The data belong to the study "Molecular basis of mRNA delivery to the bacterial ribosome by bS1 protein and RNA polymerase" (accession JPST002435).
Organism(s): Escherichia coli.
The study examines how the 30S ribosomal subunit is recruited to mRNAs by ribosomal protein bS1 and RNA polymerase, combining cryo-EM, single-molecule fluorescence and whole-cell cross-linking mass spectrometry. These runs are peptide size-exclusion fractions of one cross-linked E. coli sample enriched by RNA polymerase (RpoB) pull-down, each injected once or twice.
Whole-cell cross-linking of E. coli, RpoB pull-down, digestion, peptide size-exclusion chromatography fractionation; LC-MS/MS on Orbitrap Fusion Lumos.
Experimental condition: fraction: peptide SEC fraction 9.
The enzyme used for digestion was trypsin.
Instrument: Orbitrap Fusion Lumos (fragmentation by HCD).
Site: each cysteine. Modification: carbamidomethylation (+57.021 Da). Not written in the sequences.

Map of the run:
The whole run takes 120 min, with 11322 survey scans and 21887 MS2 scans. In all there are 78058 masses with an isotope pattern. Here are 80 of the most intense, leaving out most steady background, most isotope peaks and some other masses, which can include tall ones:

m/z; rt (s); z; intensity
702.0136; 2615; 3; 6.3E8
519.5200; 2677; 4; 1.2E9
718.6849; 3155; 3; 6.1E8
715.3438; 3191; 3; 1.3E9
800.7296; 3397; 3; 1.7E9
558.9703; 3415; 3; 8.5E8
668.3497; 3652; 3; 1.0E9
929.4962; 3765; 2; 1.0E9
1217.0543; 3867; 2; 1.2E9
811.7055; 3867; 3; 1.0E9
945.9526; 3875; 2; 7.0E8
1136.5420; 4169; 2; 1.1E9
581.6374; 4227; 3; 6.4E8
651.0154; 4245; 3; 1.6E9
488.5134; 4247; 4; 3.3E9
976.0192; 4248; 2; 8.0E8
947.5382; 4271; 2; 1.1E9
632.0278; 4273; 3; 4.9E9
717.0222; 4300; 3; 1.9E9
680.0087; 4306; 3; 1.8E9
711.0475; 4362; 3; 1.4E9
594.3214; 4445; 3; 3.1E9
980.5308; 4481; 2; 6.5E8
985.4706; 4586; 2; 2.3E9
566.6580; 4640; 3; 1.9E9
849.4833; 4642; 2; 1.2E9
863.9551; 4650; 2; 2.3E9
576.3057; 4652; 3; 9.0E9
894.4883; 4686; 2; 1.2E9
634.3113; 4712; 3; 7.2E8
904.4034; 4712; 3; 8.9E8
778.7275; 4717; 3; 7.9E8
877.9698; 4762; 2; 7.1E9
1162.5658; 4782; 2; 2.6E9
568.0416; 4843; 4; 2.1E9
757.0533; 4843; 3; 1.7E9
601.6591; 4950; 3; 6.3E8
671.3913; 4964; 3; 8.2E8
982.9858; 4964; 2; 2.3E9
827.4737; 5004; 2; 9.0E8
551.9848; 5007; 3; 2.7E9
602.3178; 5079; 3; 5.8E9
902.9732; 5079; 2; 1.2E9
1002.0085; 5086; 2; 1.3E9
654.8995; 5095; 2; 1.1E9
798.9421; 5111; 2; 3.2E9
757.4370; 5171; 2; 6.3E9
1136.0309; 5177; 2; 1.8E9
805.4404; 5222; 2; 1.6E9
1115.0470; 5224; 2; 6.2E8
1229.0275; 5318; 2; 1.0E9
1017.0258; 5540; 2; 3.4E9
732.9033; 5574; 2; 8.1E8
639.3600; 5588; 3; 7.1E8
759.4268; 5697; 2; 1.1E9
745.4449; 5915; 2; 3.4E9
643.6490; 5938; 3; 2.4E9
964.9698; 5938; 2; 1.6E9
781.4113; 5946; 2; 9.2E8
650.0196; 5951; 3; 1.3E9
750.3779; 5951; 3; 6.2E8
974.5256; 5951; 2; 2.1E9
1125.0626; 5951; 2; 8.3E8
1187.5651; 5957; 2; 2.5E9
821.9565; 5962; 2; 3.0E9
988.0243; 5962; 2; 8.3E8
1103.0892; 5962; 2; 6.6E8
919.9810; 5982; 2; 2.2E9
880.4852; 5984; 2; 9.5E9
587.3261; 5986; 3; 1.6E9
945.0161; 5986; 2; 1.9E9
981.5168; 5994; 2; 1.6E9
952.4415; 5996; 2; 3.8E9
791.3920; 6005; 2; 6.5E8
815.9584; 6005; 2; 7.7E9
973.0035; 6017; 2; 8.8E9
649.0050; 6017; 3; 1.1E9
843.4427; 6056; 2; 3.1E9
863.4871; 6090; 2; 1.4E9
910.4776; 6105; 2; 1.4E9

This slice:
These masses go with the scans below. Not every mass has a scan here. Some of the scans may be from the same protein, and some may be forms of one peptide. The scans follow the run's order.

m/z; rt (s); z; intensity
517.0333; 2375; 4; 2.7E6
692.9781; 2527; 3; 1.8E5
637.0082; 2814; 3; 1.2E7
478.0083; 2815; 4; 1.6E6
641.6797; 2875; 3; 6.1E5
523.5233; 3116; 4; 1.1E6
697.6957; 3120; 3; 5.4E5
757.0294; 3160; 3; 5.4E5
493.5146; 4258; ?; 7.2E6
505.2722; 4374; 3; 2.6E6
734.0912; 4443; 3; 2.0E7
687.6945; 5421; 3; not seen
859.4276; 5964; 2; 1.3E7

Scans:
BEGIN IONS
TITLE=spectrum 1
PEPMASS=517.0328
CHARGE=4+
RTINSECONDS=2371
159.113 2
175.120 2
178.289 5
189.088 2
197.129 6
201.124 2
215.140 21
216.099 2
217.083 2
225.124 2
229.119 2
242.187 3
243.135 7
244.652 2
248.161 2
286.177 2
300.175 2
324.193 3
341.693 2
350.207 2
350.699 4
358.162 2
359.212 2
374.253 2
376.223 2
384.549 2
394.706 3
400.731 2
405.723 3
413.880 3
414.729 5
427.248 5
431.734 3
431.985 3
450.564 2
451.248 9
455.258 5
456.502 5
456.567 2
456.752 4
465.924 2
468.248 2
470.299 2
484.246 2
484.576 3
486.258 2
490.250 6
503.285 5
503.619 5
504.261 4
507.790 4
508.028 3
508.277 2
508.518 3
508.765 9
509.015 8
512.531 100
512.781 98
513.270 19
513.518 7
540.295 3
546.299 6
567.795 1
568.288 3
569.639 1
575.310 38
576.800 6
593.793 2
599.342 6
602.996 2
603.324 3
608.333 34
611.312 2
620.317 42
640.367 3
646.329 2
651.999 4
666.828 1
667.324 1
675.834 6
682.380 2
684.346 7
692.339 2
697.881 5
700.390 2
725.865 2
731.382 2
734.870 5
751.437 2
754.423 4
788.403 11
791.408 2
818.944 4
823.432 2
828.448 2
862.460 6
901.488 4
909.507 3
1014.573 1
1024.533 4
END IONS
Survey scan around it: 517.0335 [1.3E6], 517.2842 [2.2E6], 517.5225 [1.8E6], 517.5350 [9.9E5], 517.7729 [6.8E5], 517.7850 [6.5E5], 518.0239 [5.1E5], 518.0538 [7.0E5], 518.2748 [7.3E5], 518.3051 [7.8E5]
Interpretation: EIVSELDKHIIGQDNAKR
Posterior probability: 99%
Annotation:
| m/z | ion |
|---|---|
| 512.531 | prec-H2O(4+) |
| 512.781 | prec-NH3(4+) |
| 575.310 | y15(3+) |
| 608.333 | y16(3+) |
| 215.140 | a2 |
| 788.403 | y7 |
| 451.248 | y8(2+) |
| 243.135 | b2 |
| 862.460 | y15(2+) |
| 546.299 | y14(3+) |
| 503.619 | y13(3+) iso1 |
| 503.285 | y13(3+) |
| 697.881 | y12(2+) |
| 427.248 | y11(3+) |
| 456.502 | y16(4+) |
| 901.488 | y8 |
| 456.752 | y16(4+) iso1 |
| 507.790 | y9(2+) |
| 754.423 | y13(2+) |
| 818.944 | y14(2+) |
| 603.324 | y5 |
| 394.706 | y7(2+) |
| 431.985 | y15(4+) iso1 |
| 431.734 | y15(4+) |
| 640.367 | y11(2+) |
| 324.193 | b3-H2O |
| 217.083 | SE internal |
| 225.124 | b2-H2O |
| 201.124 | LD-CO internal |
| 244.652 | y4(2+) |
| 189.088 | SE-CO internal |
| 175.120 | y1 |
| 374.253 | y3 |
| 486.258 | ELDK internal |
| 229.119 | LD internal |
| 731.382 | y6 |
| 358.162 | ELD internal |
| 384.549 | y10(3+) |
| 1014.573 | y9 |
Likely interfering peptide: LKDLETQSQDGTFDKLTK, 4+, precursor 517.52. Ions: b2 242.187, y2 248.161, b4 470.299, b5 599.342, b6 700.390, y6 751.437, b7 828.448, y8 909.507, y9 1024.533

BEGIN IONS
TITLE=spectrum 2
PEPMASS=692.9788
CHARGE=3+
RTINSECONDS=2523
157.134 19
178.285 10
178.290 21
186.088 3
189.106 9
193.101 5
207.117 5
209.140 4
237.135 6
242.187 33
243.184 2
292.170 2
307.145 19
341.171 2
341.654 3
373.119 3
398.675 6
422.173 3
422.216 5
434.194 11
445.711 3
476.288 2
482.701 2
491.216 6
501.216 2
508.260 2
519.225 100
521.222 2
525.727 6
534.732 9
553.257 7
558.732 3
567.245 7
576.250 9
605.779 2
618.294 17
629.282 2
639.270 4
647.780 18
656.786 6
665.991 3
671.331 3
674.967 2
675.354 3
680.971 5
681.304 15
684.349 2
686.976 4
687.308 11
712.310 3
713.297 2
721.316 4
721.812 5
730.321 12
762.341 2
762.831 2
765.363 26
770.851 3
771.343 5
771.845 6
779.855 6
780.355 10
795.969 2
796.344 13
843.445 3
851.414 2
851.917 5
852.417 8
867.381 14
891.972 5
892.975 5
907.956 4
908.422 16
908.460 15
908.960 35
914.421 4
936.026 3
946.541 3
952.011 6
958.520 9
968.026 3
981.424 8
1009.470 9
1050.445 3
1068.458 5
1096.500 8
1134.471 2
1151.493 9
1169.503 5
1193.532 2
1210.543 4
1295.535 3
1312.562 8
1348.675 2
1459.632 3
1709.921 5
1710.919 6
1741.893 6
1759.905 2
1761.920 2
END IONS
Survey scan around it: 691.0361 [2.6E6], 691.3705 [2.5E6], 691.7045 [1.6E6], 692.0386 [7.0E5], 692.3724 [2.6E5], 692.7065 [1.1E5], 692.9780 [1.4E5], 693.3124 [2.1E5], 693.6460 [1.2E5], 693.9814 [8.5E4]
Interpretation: HVANMENANSTE[Methyl]FVPDCK
Posterior probability: 90%
Annotation:
| m/z | ion |
|---|---|
| 519.225 | y4 |
| 765.363 | y6 |
| 307.145 | y2 |
| 647.780 | b12-H2O(2+) |
| 618.294 | y5 |
| 908.422 | y7 |
| 867.381 | b8 |
| 796.344 | b7 |
| 730.321 | b13(2+) |
| 687.308 | prec-NH3(3+) |
| 434.194 | b8(2+) |
| 780.355 | b14(2+) iso1 |
| 534.732 | b10(2+) |
| 1009.470 | y8 |
| 1151.493 | b11-H2O |
| 576.250 | b11-H2O(2+) |
| 1096.500 | y9 |
| 981.424 | b9 |
| 1312.562 | b12 |
| 553.257 | b5 |
| 779.855 | b14(2+) |
| 771.845 | b14-NH3(2+) iso1 |
| 237.135 | b2 |
| 525.727 | b10-H2O(2+) |
| 491.216 | b9(2+) |
| 656.786 | b12(2+) |
| 398.675 | b7(2+) |
| 422.216 | b4 |
| 1169.503 | b11 |
| 721.812 | b13-NH3(2+) |
| 1068.458 | b10 |
| 771.343 | b14-NH3(2+) |
| 209.140 | a2 |
| 686.976 | prec-H2O(3+) |
| 1210.543 | y10 |
| 721.316 | b13-H2O(2+) |
| 1295.535 | b12-NH3 |
| 1459.632 | b13 |
| 770.851 | b14-H2O(2+) |
| 445.711 | y7-H2O(2+) |
| 1050.445 | b10-H2O |
| 422.173 | y3 |
| 341.654 | b6(2+) |
| 373.119 | PDC internal |
| 186.088 | AN internal |
| 605.779 | y10(2+) |
| 482.701 | b9-NH3(2+) |
| 762.831 | y13(2+) |
| 501.216 | y4-H2O |

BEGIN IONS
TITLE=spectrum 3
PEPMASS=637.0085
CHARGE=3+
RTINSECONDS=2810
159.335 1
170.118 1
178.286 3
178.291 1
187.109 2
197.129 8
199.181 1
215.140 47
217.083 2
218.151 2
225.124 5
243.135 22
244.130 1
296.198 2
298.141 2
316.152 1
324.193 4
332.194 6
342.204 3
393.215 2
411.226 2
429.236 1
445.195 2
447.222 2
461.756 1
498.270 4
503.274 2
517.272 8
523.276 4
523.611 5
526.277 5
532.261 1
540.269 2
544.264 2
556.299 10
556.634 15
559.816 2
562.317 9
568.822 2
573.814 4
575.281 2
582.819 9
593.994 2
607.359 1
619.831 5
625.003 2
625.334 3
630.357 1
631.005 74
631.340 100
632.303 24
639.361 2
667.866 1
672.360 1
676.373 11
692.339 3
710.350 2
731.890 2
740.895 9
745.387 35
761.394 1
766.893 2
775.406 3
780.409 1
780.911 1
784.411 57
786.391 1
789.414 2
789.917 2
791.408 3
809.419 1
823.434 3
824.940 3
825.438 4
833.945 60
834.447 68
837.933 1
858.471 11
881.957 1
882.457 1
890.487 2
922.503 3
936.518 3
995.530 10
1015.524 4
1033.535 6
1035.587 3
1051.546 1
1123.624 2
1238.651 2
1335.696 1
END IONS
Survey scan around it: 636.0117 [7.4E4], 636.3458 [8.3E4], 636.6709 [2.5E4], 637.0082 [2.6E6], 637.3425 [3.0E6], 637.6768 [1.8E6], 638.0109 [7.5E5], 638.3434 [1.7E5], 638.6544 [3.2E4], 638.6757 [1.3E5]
Relative to scan 1, the neutral mass is about 156.10 Da lighter. Shared peaks include scan 1's b2. Shifted by that mass: scan 1's y3 to 218.151 (y2 here), y5 to 447.222 (y4 here), y6 to 575.281 (y5 here), y7 to 632.303 (y6 here), y8 to 745.387 (y7 here).
Interpretation: EIVSELDKHIIGQDNAK
Posterior probability: 99%
Annotation:
| m/z | ion |
|---|---|
| 631.340 | prec-H2O(3+) iso1 |
| 631.005 | prec-H2O(3+) |
| 834.447 | y15(2+) iso1 |
| 833.945 | y15(2+) |
| 784.411 | y14(2+) |
| 215.140 | a2 |
| 745.387 | y7 |
| 632.303 | y6 |
| 243.135 | b2 |
| 556.634 | y15(3+) iso1 |
| 676.373 | y12(2+) |
| 858.471 | y8 |
| 556.299 | y15(3+) |
| 995.530 | y9 |
| 740.895 | y13(2+) |
| 582.819 | b10(2+) |
| 562.317 | y10(2+) |
| 517.272 | b9-H2O(2+) |
| 1033.535 | b9-H2O |
| 332.194 | y3 |
| 526.277 | b9(2+) |
| 225.124 | b2-H2O |
| 523.611 | y14(3+) iso1 |
| 619.831 | y11(2+) |
| 498.270 | y9(2+) |
| 825.438 | y15-NH3(2+) |
| 324.193 | b3-H2O |
| 573.814 | b10-H2O(2+) |
| 523.276 | y14(3+) |
| 342.204 | b3 |
| 775.406 | y14-H2O(2+) |
| 824.940 | y15-H2O(2+) |
| 447.222 | y4 |
| 217.083 | SE internal |
| 1238.651 | y11 |
| 789.917 | b14(2+) iso1 |
| 593.994 | y16(3+) |
| 575.281 | y5 |
| 639.361 | b11(2+) |
| 218.151 | y2 |
| 789.414 | b14(2+) |
| 540.269 | b5-H2O |
| 187.109 | VS internal |
| 411.226 | b4-H2O |
| 445.195 | SELD internal |
| 1123.624 | y10 |
| 890.487 | y16(2+) |
| 298.141 | VSE-H2O internal |
| 630.357 | b11-H2O(2+) |
| 786.391 | b7 |
| 780.911 | b14-H2O(2+) iso1 |
| 882.457 | b16(2+) iso1 |
| 1051.546 | b9 |
| 429.236 | b4 |
| 881.957 | b16(2+) |
| 316.152 | VSE internal |
| 667.866 | b12(2+) |
| 780.409 | b14-H2O(2+) |
| 244.130 | DK internal |

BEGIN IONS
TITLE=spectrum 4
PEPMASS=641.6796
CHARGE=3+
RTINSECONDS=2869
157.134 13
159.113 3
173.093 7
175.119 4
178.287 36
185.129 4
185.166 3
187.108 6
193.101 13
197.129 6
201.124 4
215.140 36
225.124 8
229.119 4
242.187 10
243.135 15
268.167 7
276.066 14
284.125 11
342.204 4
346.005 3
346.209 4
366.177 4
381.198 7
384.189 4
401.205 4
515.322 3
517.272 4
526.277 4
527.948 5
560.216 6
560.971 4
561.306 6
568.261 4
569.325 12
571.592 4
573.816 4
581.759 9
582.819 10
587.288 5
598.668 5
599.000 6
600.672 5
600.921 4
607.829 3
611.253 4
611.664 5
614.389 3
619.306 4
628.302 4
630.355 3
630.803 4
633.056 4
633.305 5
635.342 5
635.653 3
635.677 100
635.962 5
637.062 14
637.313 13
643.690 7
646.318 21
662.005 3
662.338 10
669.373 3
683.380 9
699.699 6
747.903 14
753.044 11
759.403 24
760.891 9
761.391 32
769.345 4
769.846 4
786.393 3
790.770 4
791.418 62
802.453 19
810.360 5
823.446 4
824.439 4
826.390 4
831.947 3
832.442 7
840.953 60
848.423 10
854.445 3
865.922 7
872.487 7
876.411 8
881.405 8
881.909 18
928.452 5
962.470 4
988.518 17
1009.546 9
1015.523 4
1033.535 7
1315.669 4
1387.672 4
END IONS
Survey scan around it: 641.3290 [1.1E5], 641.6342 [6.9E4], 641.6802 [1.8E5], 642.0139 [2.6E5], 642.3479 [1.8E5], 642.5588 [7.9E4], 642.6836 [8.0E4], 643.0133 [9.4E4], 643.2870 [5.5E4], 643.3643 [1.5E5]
Interpretation: no confident match

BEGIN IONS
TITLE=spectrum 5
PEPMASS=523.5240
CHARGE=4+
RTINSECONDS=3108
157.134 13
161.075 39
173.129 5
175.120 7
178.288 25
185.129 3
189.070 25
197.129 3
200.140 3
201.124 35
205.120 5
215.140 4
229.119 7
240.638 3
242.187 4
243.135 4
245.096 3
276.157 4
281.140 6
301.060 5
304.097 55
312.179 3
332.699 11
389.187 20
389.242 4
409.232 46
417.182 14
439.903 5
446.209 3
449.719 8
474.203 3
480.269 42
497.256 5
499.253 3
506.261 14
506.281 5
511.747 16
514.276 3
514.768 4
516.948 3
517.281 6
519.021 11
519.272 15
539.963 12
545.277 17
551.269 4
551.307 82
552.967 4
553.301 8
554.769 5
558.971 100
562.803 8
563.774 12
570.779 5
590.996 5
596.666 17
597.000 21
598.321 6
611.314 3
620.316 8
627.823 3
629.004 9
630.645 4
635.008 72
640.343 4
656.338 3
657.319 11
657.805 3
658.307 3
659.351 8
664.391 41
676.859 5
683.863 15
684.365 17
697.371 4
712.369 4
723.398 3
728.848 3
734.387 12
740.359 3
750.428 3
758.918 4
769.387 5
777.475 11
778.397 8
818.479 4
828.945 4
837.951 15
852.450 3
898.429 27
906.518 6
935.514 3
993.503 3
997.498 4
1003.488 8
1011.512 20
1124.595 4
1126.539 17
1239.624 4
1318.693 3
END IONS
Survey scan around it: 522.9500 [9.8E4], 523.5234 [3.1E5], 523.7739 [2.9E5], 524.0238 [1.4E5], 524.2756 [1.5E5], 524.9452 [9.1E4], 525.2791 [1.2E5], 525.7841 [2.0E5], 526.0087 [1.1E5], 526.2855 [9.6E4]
Interpretation: GMDIGTAKPNAEELLAAPHR
Posterior probability: 99%
Annotation:
| m/z | ion |
|---|---|
| 558.971 | y16(3+) |
| 551.307 | y5 |
| 635.008 | y18(3+) |
| 304.097 | b3 |
| 409.232 | y3 |
| 480.269 | y4 |
| 664.391 | y6 |
| 161.075 | a2 |
| 201.124 | DI-CO internal |
| 189.070 | b2 |
| 597.000 | y17(3+) iso1 |
| 389.187 | a4 |
| 596.666 | y17(3+) |
| 837.951 | y16(2+) |
| 519.272 | prec-NH3(4+) |
| 417.182 | b4 |
| 157.134 | LA-CO internal |
| 539.963 | y15(3+) |
| 332.699 | y6(2+) |
| 777.475 | y7 |
| 519.021 | prec-H2O(4+) |
| 659.351 | y12(2+) |
| 229.119 | DI internal |
| 175.120 | y1 |
| 906.518 | y8 |
| 439.903 | y12(3+) |
| 506.281 | y14(3+) |
| 205.120 | y3(2+) |
| 215.140 | EL-CO internal |
| 243.135 | EL internal |
| 389.242 | y7(2+) |
| 758.918 | y14(2+) |
| 276.157 | y5(2+) |
| 828.945 | y16-H2O(2+) |
| 185.129 | LA internal |
| 658.307 | b13(2+) iso1 |
| 312.179 | y2 |
| 657.805 | b13(2+) |
| 474.203 | b5 |
| 240.638 | y4(2+) |
| 723.398 | y13(2+) |
| 200.140 | AK internal |
Likely interfering peptide: KDAMVPM[Oxidation]GGLLCMK, 3+, precursor 522.92. Ions: b4 446.209, b5 545.277, y4 551.269, y7 778.397

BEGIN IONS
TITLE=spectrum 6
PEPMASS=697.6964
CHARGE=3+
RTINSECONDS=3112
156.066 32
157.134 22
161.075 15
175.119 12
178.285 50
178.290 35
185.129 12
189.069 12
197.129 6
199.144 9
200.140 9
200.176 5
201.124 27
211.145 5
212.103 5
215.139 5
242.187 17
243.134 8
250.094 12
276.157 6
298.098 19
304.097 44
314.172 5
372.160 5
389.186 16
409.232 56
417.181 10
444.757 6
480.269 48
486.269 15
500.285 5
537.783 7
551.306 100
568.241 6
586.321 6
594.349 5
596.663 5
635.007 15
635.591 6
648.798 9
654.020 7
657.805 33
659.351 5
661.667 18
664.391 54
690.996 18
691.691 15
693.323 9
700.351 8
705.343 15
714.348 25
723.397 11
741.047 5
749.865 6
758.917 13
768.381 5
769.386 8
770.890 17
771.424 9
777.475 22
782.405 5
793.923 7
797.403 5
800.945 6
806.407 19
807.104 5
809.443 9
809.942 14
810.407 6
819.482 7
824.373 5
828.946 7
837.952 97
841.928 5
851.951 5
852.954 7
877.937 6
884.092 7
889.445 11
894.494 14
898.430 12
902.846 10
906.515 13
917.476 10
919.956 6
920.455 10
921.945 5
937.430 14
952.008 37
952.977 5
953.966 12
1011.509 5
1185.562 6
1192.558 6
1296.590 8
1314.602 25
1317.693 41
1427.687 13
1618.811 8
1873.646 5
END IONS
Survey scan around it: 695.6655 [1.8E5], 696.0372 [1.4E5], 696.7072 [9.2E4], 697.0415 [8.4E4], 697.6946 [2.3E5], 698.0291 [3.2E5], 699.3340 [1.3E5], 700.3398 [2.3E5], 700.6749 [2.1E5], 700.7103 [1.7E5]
The same neutral mass as scan 5, at another charge and at about the same time. The peaks in common include scan 5's y7, y8, y12(2+), y13(2+), y14(2+), y16(2+), y17(3+) and y18(3+).
Interpretation: GMDIGTAKPNAEELLAAPHR
Posterior probability: 99%
Annotation:
| m/z | ion |
|---|---|
| 551.306 | y5 |
| 837.952 | y16(2+) |
| 409.232 | y3 |
| 664.391 | y6 |
| 480.269 | y4 |
| 304.097 | b3 |
| 1317.693 | y12 |
| 952.008 | y18(2+) |
| 657.805 | b13(2+) |
| 714.348 | b14(2+) |
| 1314.602 | b13 |
| 777.475 | y7 |
| 157.134 | LA-CO internal |
| 806.407 | b16(2+) |
| 770.890 | b15(2+) |
| 389.186 | a4 |
| 705.343 | b14-H2O(2+) |
| 691.691 | prec-H2O(3+) |
| 635.007 | y18(3+) |
| 161.075 | a2 |
| 809.942 | y15(2+) iso1 |
| 894.494 | y17(2+) |
| 758.917 | y14(2+) |
| 1427.687 | b14 |
| 906.515 | y8 |
| 189.069 | b2 |
| 175.119 | y1 |
| 185.129 | LA internal |
| 723.397 | y13(2+) |
| 417.181 | b4 |
| 648.798 | b13-H2O(2+) |
| 809.443 | y15(2+) |
| 200.140 | AK internal |
| 243.134 | EL internal |
| 1296.590 | b13-H2O |
| 828.946 | y16-H2O(2+) |
| 444.757 | y8-H2O(2+) |
| 1185.562 | b12 |
| 276.157 | y5(2+) |
| 797.403 | b16-H2O(2+) |
| 212.103 | PN internal |
| 659.351 | y12(2+) |
| 841.928 | b17(2+) |
| 596.663 | y17(3+) |
| 215.139 | EL-CO internal |

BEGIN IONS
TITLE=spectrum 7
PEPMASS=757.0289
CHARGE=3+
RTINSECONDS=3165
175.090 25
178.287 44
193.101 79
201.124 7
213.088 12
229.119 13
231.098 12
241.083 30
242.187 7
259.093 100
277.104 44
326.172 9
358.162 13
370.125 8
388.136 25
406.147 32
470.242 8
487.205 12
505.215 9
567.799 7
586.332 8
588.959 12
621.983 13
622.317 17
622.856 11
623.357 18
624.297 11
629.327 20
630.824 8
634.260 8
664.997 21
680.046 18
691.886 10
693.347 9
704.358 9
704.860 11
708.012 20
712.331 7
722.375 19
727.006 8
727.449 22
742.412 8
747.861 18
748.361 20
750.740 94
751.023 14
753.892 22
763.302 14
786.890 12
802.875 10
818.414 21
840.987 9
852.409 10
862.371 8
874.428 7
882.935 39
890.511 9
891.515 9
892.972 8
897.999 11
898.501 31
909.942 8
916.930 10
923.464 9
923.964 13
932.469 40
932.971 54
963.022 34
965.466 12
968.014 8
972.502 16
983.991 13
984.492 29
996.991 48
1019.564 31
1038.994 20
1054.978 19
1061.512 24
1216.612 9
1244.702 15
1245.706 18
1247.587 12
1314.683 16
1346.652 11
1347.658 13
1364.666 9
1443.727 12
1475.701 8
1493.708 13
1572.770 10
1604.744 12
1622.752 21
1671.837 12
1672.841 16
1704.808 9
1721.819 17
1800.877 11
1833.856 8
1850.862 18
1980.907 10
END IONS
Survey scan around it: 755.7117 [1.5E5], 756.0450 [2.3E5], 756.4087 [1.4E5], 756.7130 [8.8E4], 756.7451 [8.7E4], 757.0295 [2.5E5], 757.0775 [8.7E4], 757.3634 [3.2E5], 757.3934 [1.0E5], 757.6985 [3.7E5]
Interpretation: not identified

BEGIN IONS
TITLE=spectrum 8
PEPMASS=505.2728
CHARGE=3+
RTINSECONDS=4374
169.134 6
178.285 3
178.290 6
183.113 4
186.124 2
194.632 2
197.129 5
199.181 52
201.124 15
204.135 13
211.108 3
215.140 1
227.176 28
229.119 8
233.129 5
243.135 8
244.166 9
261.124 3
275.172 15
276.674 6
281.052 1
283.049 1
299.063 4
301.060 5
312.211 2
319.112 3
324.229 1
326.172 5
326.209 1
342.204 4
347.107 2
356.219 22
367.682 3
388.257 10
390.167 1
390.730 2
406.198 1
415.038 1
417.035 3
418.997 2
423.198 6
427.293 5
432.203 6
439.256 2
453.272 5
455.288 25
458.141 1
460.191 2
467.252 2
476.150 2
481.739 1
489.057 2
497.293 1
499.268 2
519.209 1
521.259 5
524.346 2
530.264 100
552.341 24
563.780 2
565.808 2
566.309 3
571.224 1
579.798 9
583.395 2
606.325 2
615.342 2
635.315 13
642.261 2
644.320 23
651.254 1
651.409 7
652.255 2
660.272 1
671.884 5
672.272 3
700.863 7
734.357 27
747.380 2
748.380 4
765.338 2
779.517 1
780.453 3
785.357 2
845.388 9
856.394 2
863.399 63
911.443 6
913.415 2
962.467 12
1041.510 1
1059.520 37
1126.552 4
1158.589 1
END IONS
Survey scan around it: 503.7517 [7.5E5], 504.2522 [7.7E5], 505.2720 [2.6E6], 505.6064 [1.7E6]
Interpretation: DLLPLVEGCTVST[Dehydrated]K
Posterior probability: 15%
Competing matches: DLLPLVEGCT[Dehydrated]VSTK, 10%; DLLPLVEGCTVS[Dehydrated]TK, 10%
Annotation (top candidate):
| m/z | ion |
|---|---|
| 863.399 | y8 |
| 734.357 | y7 |
| 552.341 | b5 |
| 201.124 | a2 |
| 962.467 | y9 |
| 845.388 | y8-H2O |
| 229.119 | b2 |
| 651.409 | b6 |
| 423.198 | y8-H2O(2+) |
| 432.203 | y8(2+) |
| 342.204 | b3 |
| 367.682 | y7(2+) |
| 211.108 | b2-H2O |
| 780.453 | b7 |
| 524.346 | a5 |
| 439.256 | b4 |
| 499.268 | prec-H2O(3+) |
| 324.229 | LLP internal |
| 481.739 | y9(2+) |

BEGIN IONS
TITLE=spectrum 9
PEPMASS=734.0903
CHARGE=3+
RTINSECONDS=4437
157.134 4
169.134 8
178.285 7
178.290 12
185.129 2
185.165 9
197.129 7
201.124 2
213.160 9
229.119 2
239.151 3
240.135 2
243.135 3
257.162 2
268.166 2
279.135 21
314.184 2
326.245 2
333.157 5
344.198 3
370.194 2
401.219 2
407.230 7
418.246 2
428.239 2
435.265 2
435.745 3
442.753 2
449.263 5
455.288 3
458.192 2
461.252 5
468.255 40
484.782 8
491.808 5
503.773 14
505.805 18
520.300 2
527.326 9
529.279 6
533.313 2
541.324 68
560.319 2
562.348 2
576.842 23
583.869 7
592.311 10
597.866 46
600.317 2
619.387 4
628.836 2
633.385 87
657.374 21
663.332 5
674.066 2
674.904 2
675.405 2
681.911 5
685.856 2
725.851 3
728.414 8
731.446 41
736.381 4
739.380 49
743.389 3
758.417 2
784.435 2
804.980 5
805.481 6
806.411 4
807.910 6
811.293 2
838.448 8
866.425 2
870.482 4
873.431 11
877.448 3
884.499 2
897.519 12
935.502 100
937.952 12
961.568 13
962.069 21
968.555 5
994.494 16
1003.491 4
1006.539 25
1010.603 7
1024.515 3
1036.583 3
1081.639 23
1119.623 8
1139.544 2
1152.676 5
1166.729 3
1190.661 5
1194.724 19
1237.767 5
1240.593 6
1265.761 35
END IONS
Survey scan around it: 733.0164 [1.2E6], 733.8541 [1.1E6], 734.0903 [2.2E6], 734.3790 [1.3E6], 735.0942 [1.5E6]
Interpretation: unidentified

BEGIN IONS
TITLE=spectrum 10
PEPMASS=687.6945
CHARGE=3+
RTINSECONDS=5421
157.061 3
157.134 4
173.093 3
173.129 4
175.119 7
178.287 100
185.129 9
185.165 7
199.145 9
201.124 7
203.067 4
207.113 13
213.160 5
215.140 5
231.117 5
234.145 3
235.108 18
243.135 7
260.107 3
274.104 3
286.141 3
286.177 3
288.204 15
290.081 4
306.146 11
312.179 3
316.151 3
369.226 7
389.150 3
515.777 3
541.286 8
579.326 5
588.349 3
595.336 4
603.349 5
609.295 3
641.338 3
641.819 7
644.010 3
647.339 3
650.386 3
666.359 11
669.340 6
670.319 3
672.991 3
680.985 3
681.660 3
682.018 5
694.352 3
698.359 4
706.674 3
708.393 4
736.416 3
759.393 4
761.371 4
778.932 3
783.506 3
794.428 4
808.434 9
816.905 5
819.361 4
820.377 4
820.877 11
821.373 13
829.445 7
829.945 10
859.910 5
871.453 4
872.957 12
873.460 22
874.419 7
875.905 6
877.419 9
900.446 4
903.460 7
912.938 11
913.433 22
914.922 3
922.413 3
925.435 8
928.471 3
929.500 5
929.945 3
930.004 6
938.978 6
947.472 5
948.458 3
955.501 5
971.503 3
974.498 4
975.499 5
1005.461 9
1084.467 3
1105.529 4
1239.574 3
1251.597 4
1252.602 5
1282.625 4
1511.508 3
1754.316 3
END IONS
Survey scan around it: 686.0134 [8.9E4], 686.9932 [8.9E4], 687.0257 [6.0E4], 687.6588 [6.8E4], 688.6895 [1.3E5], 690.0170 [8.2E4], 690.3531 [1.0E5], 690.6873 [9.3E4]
Interpretation: IAAPTREEIDDALSGLFSR
Posterior probability: 90%
Annotation:
| m/z | ion |
|---|---|
| 666.359 | y6 |
| 185.129 | b2 |
| 175.119 | y1 |
| 903.460 | y16(2+) |
| 641.819 | b12(2+) |
| 938.978 | y17(2+) |
| 579.326 | y5 |
| 682.018 | prec-NH3(3+) |
| 1282.625 | b12 |
| 157.134 | a2 |
| 698.359 | b13(2+) |
| 974.498 | y18(2+) |

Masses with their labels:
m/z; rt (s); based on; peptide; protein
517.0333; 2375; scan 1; EIVSELDKHIIGQDNAKR; hslU
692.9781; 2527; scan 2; HVANMENANSTE[Methyl]FVPDCK; pyrG
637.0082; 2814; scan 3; EIVSELDKHIIGQDNAK; hslU
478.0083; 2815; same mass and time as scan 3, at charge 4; EIVSELDKHIIGQDNAK; hslU
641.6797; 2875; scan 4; unknown; -
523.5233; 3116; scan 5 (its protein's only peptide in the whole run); GMDIGTAKPNAEELLAAPHR; miaA (rests on one peptide)
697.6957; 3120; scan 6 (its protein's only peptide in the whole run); GMDIGTAKPNAEELLAAPHR; miaA (rests on one peptide)
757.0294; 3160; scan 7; unknown; -
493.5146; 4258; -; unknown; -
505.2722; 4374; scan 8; DLLPLVEGCTVST[Dehydrated]K (only a guess); hslU, if the peptide is right
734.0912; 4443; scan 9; unknown; -
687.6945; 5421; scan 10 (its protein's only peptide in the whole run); IAAPTREEIDDALSGLFSR; xdhD (rests on one peptide)
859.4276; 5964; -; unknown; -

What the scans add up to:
- Scans 1 and 3: 2 peptides of ATP-dependent protease ATPase subunit HslU (hslU, P0A6H6). These scans cover residues 8-25 of its 443 residues. Scan 8 may belong here too.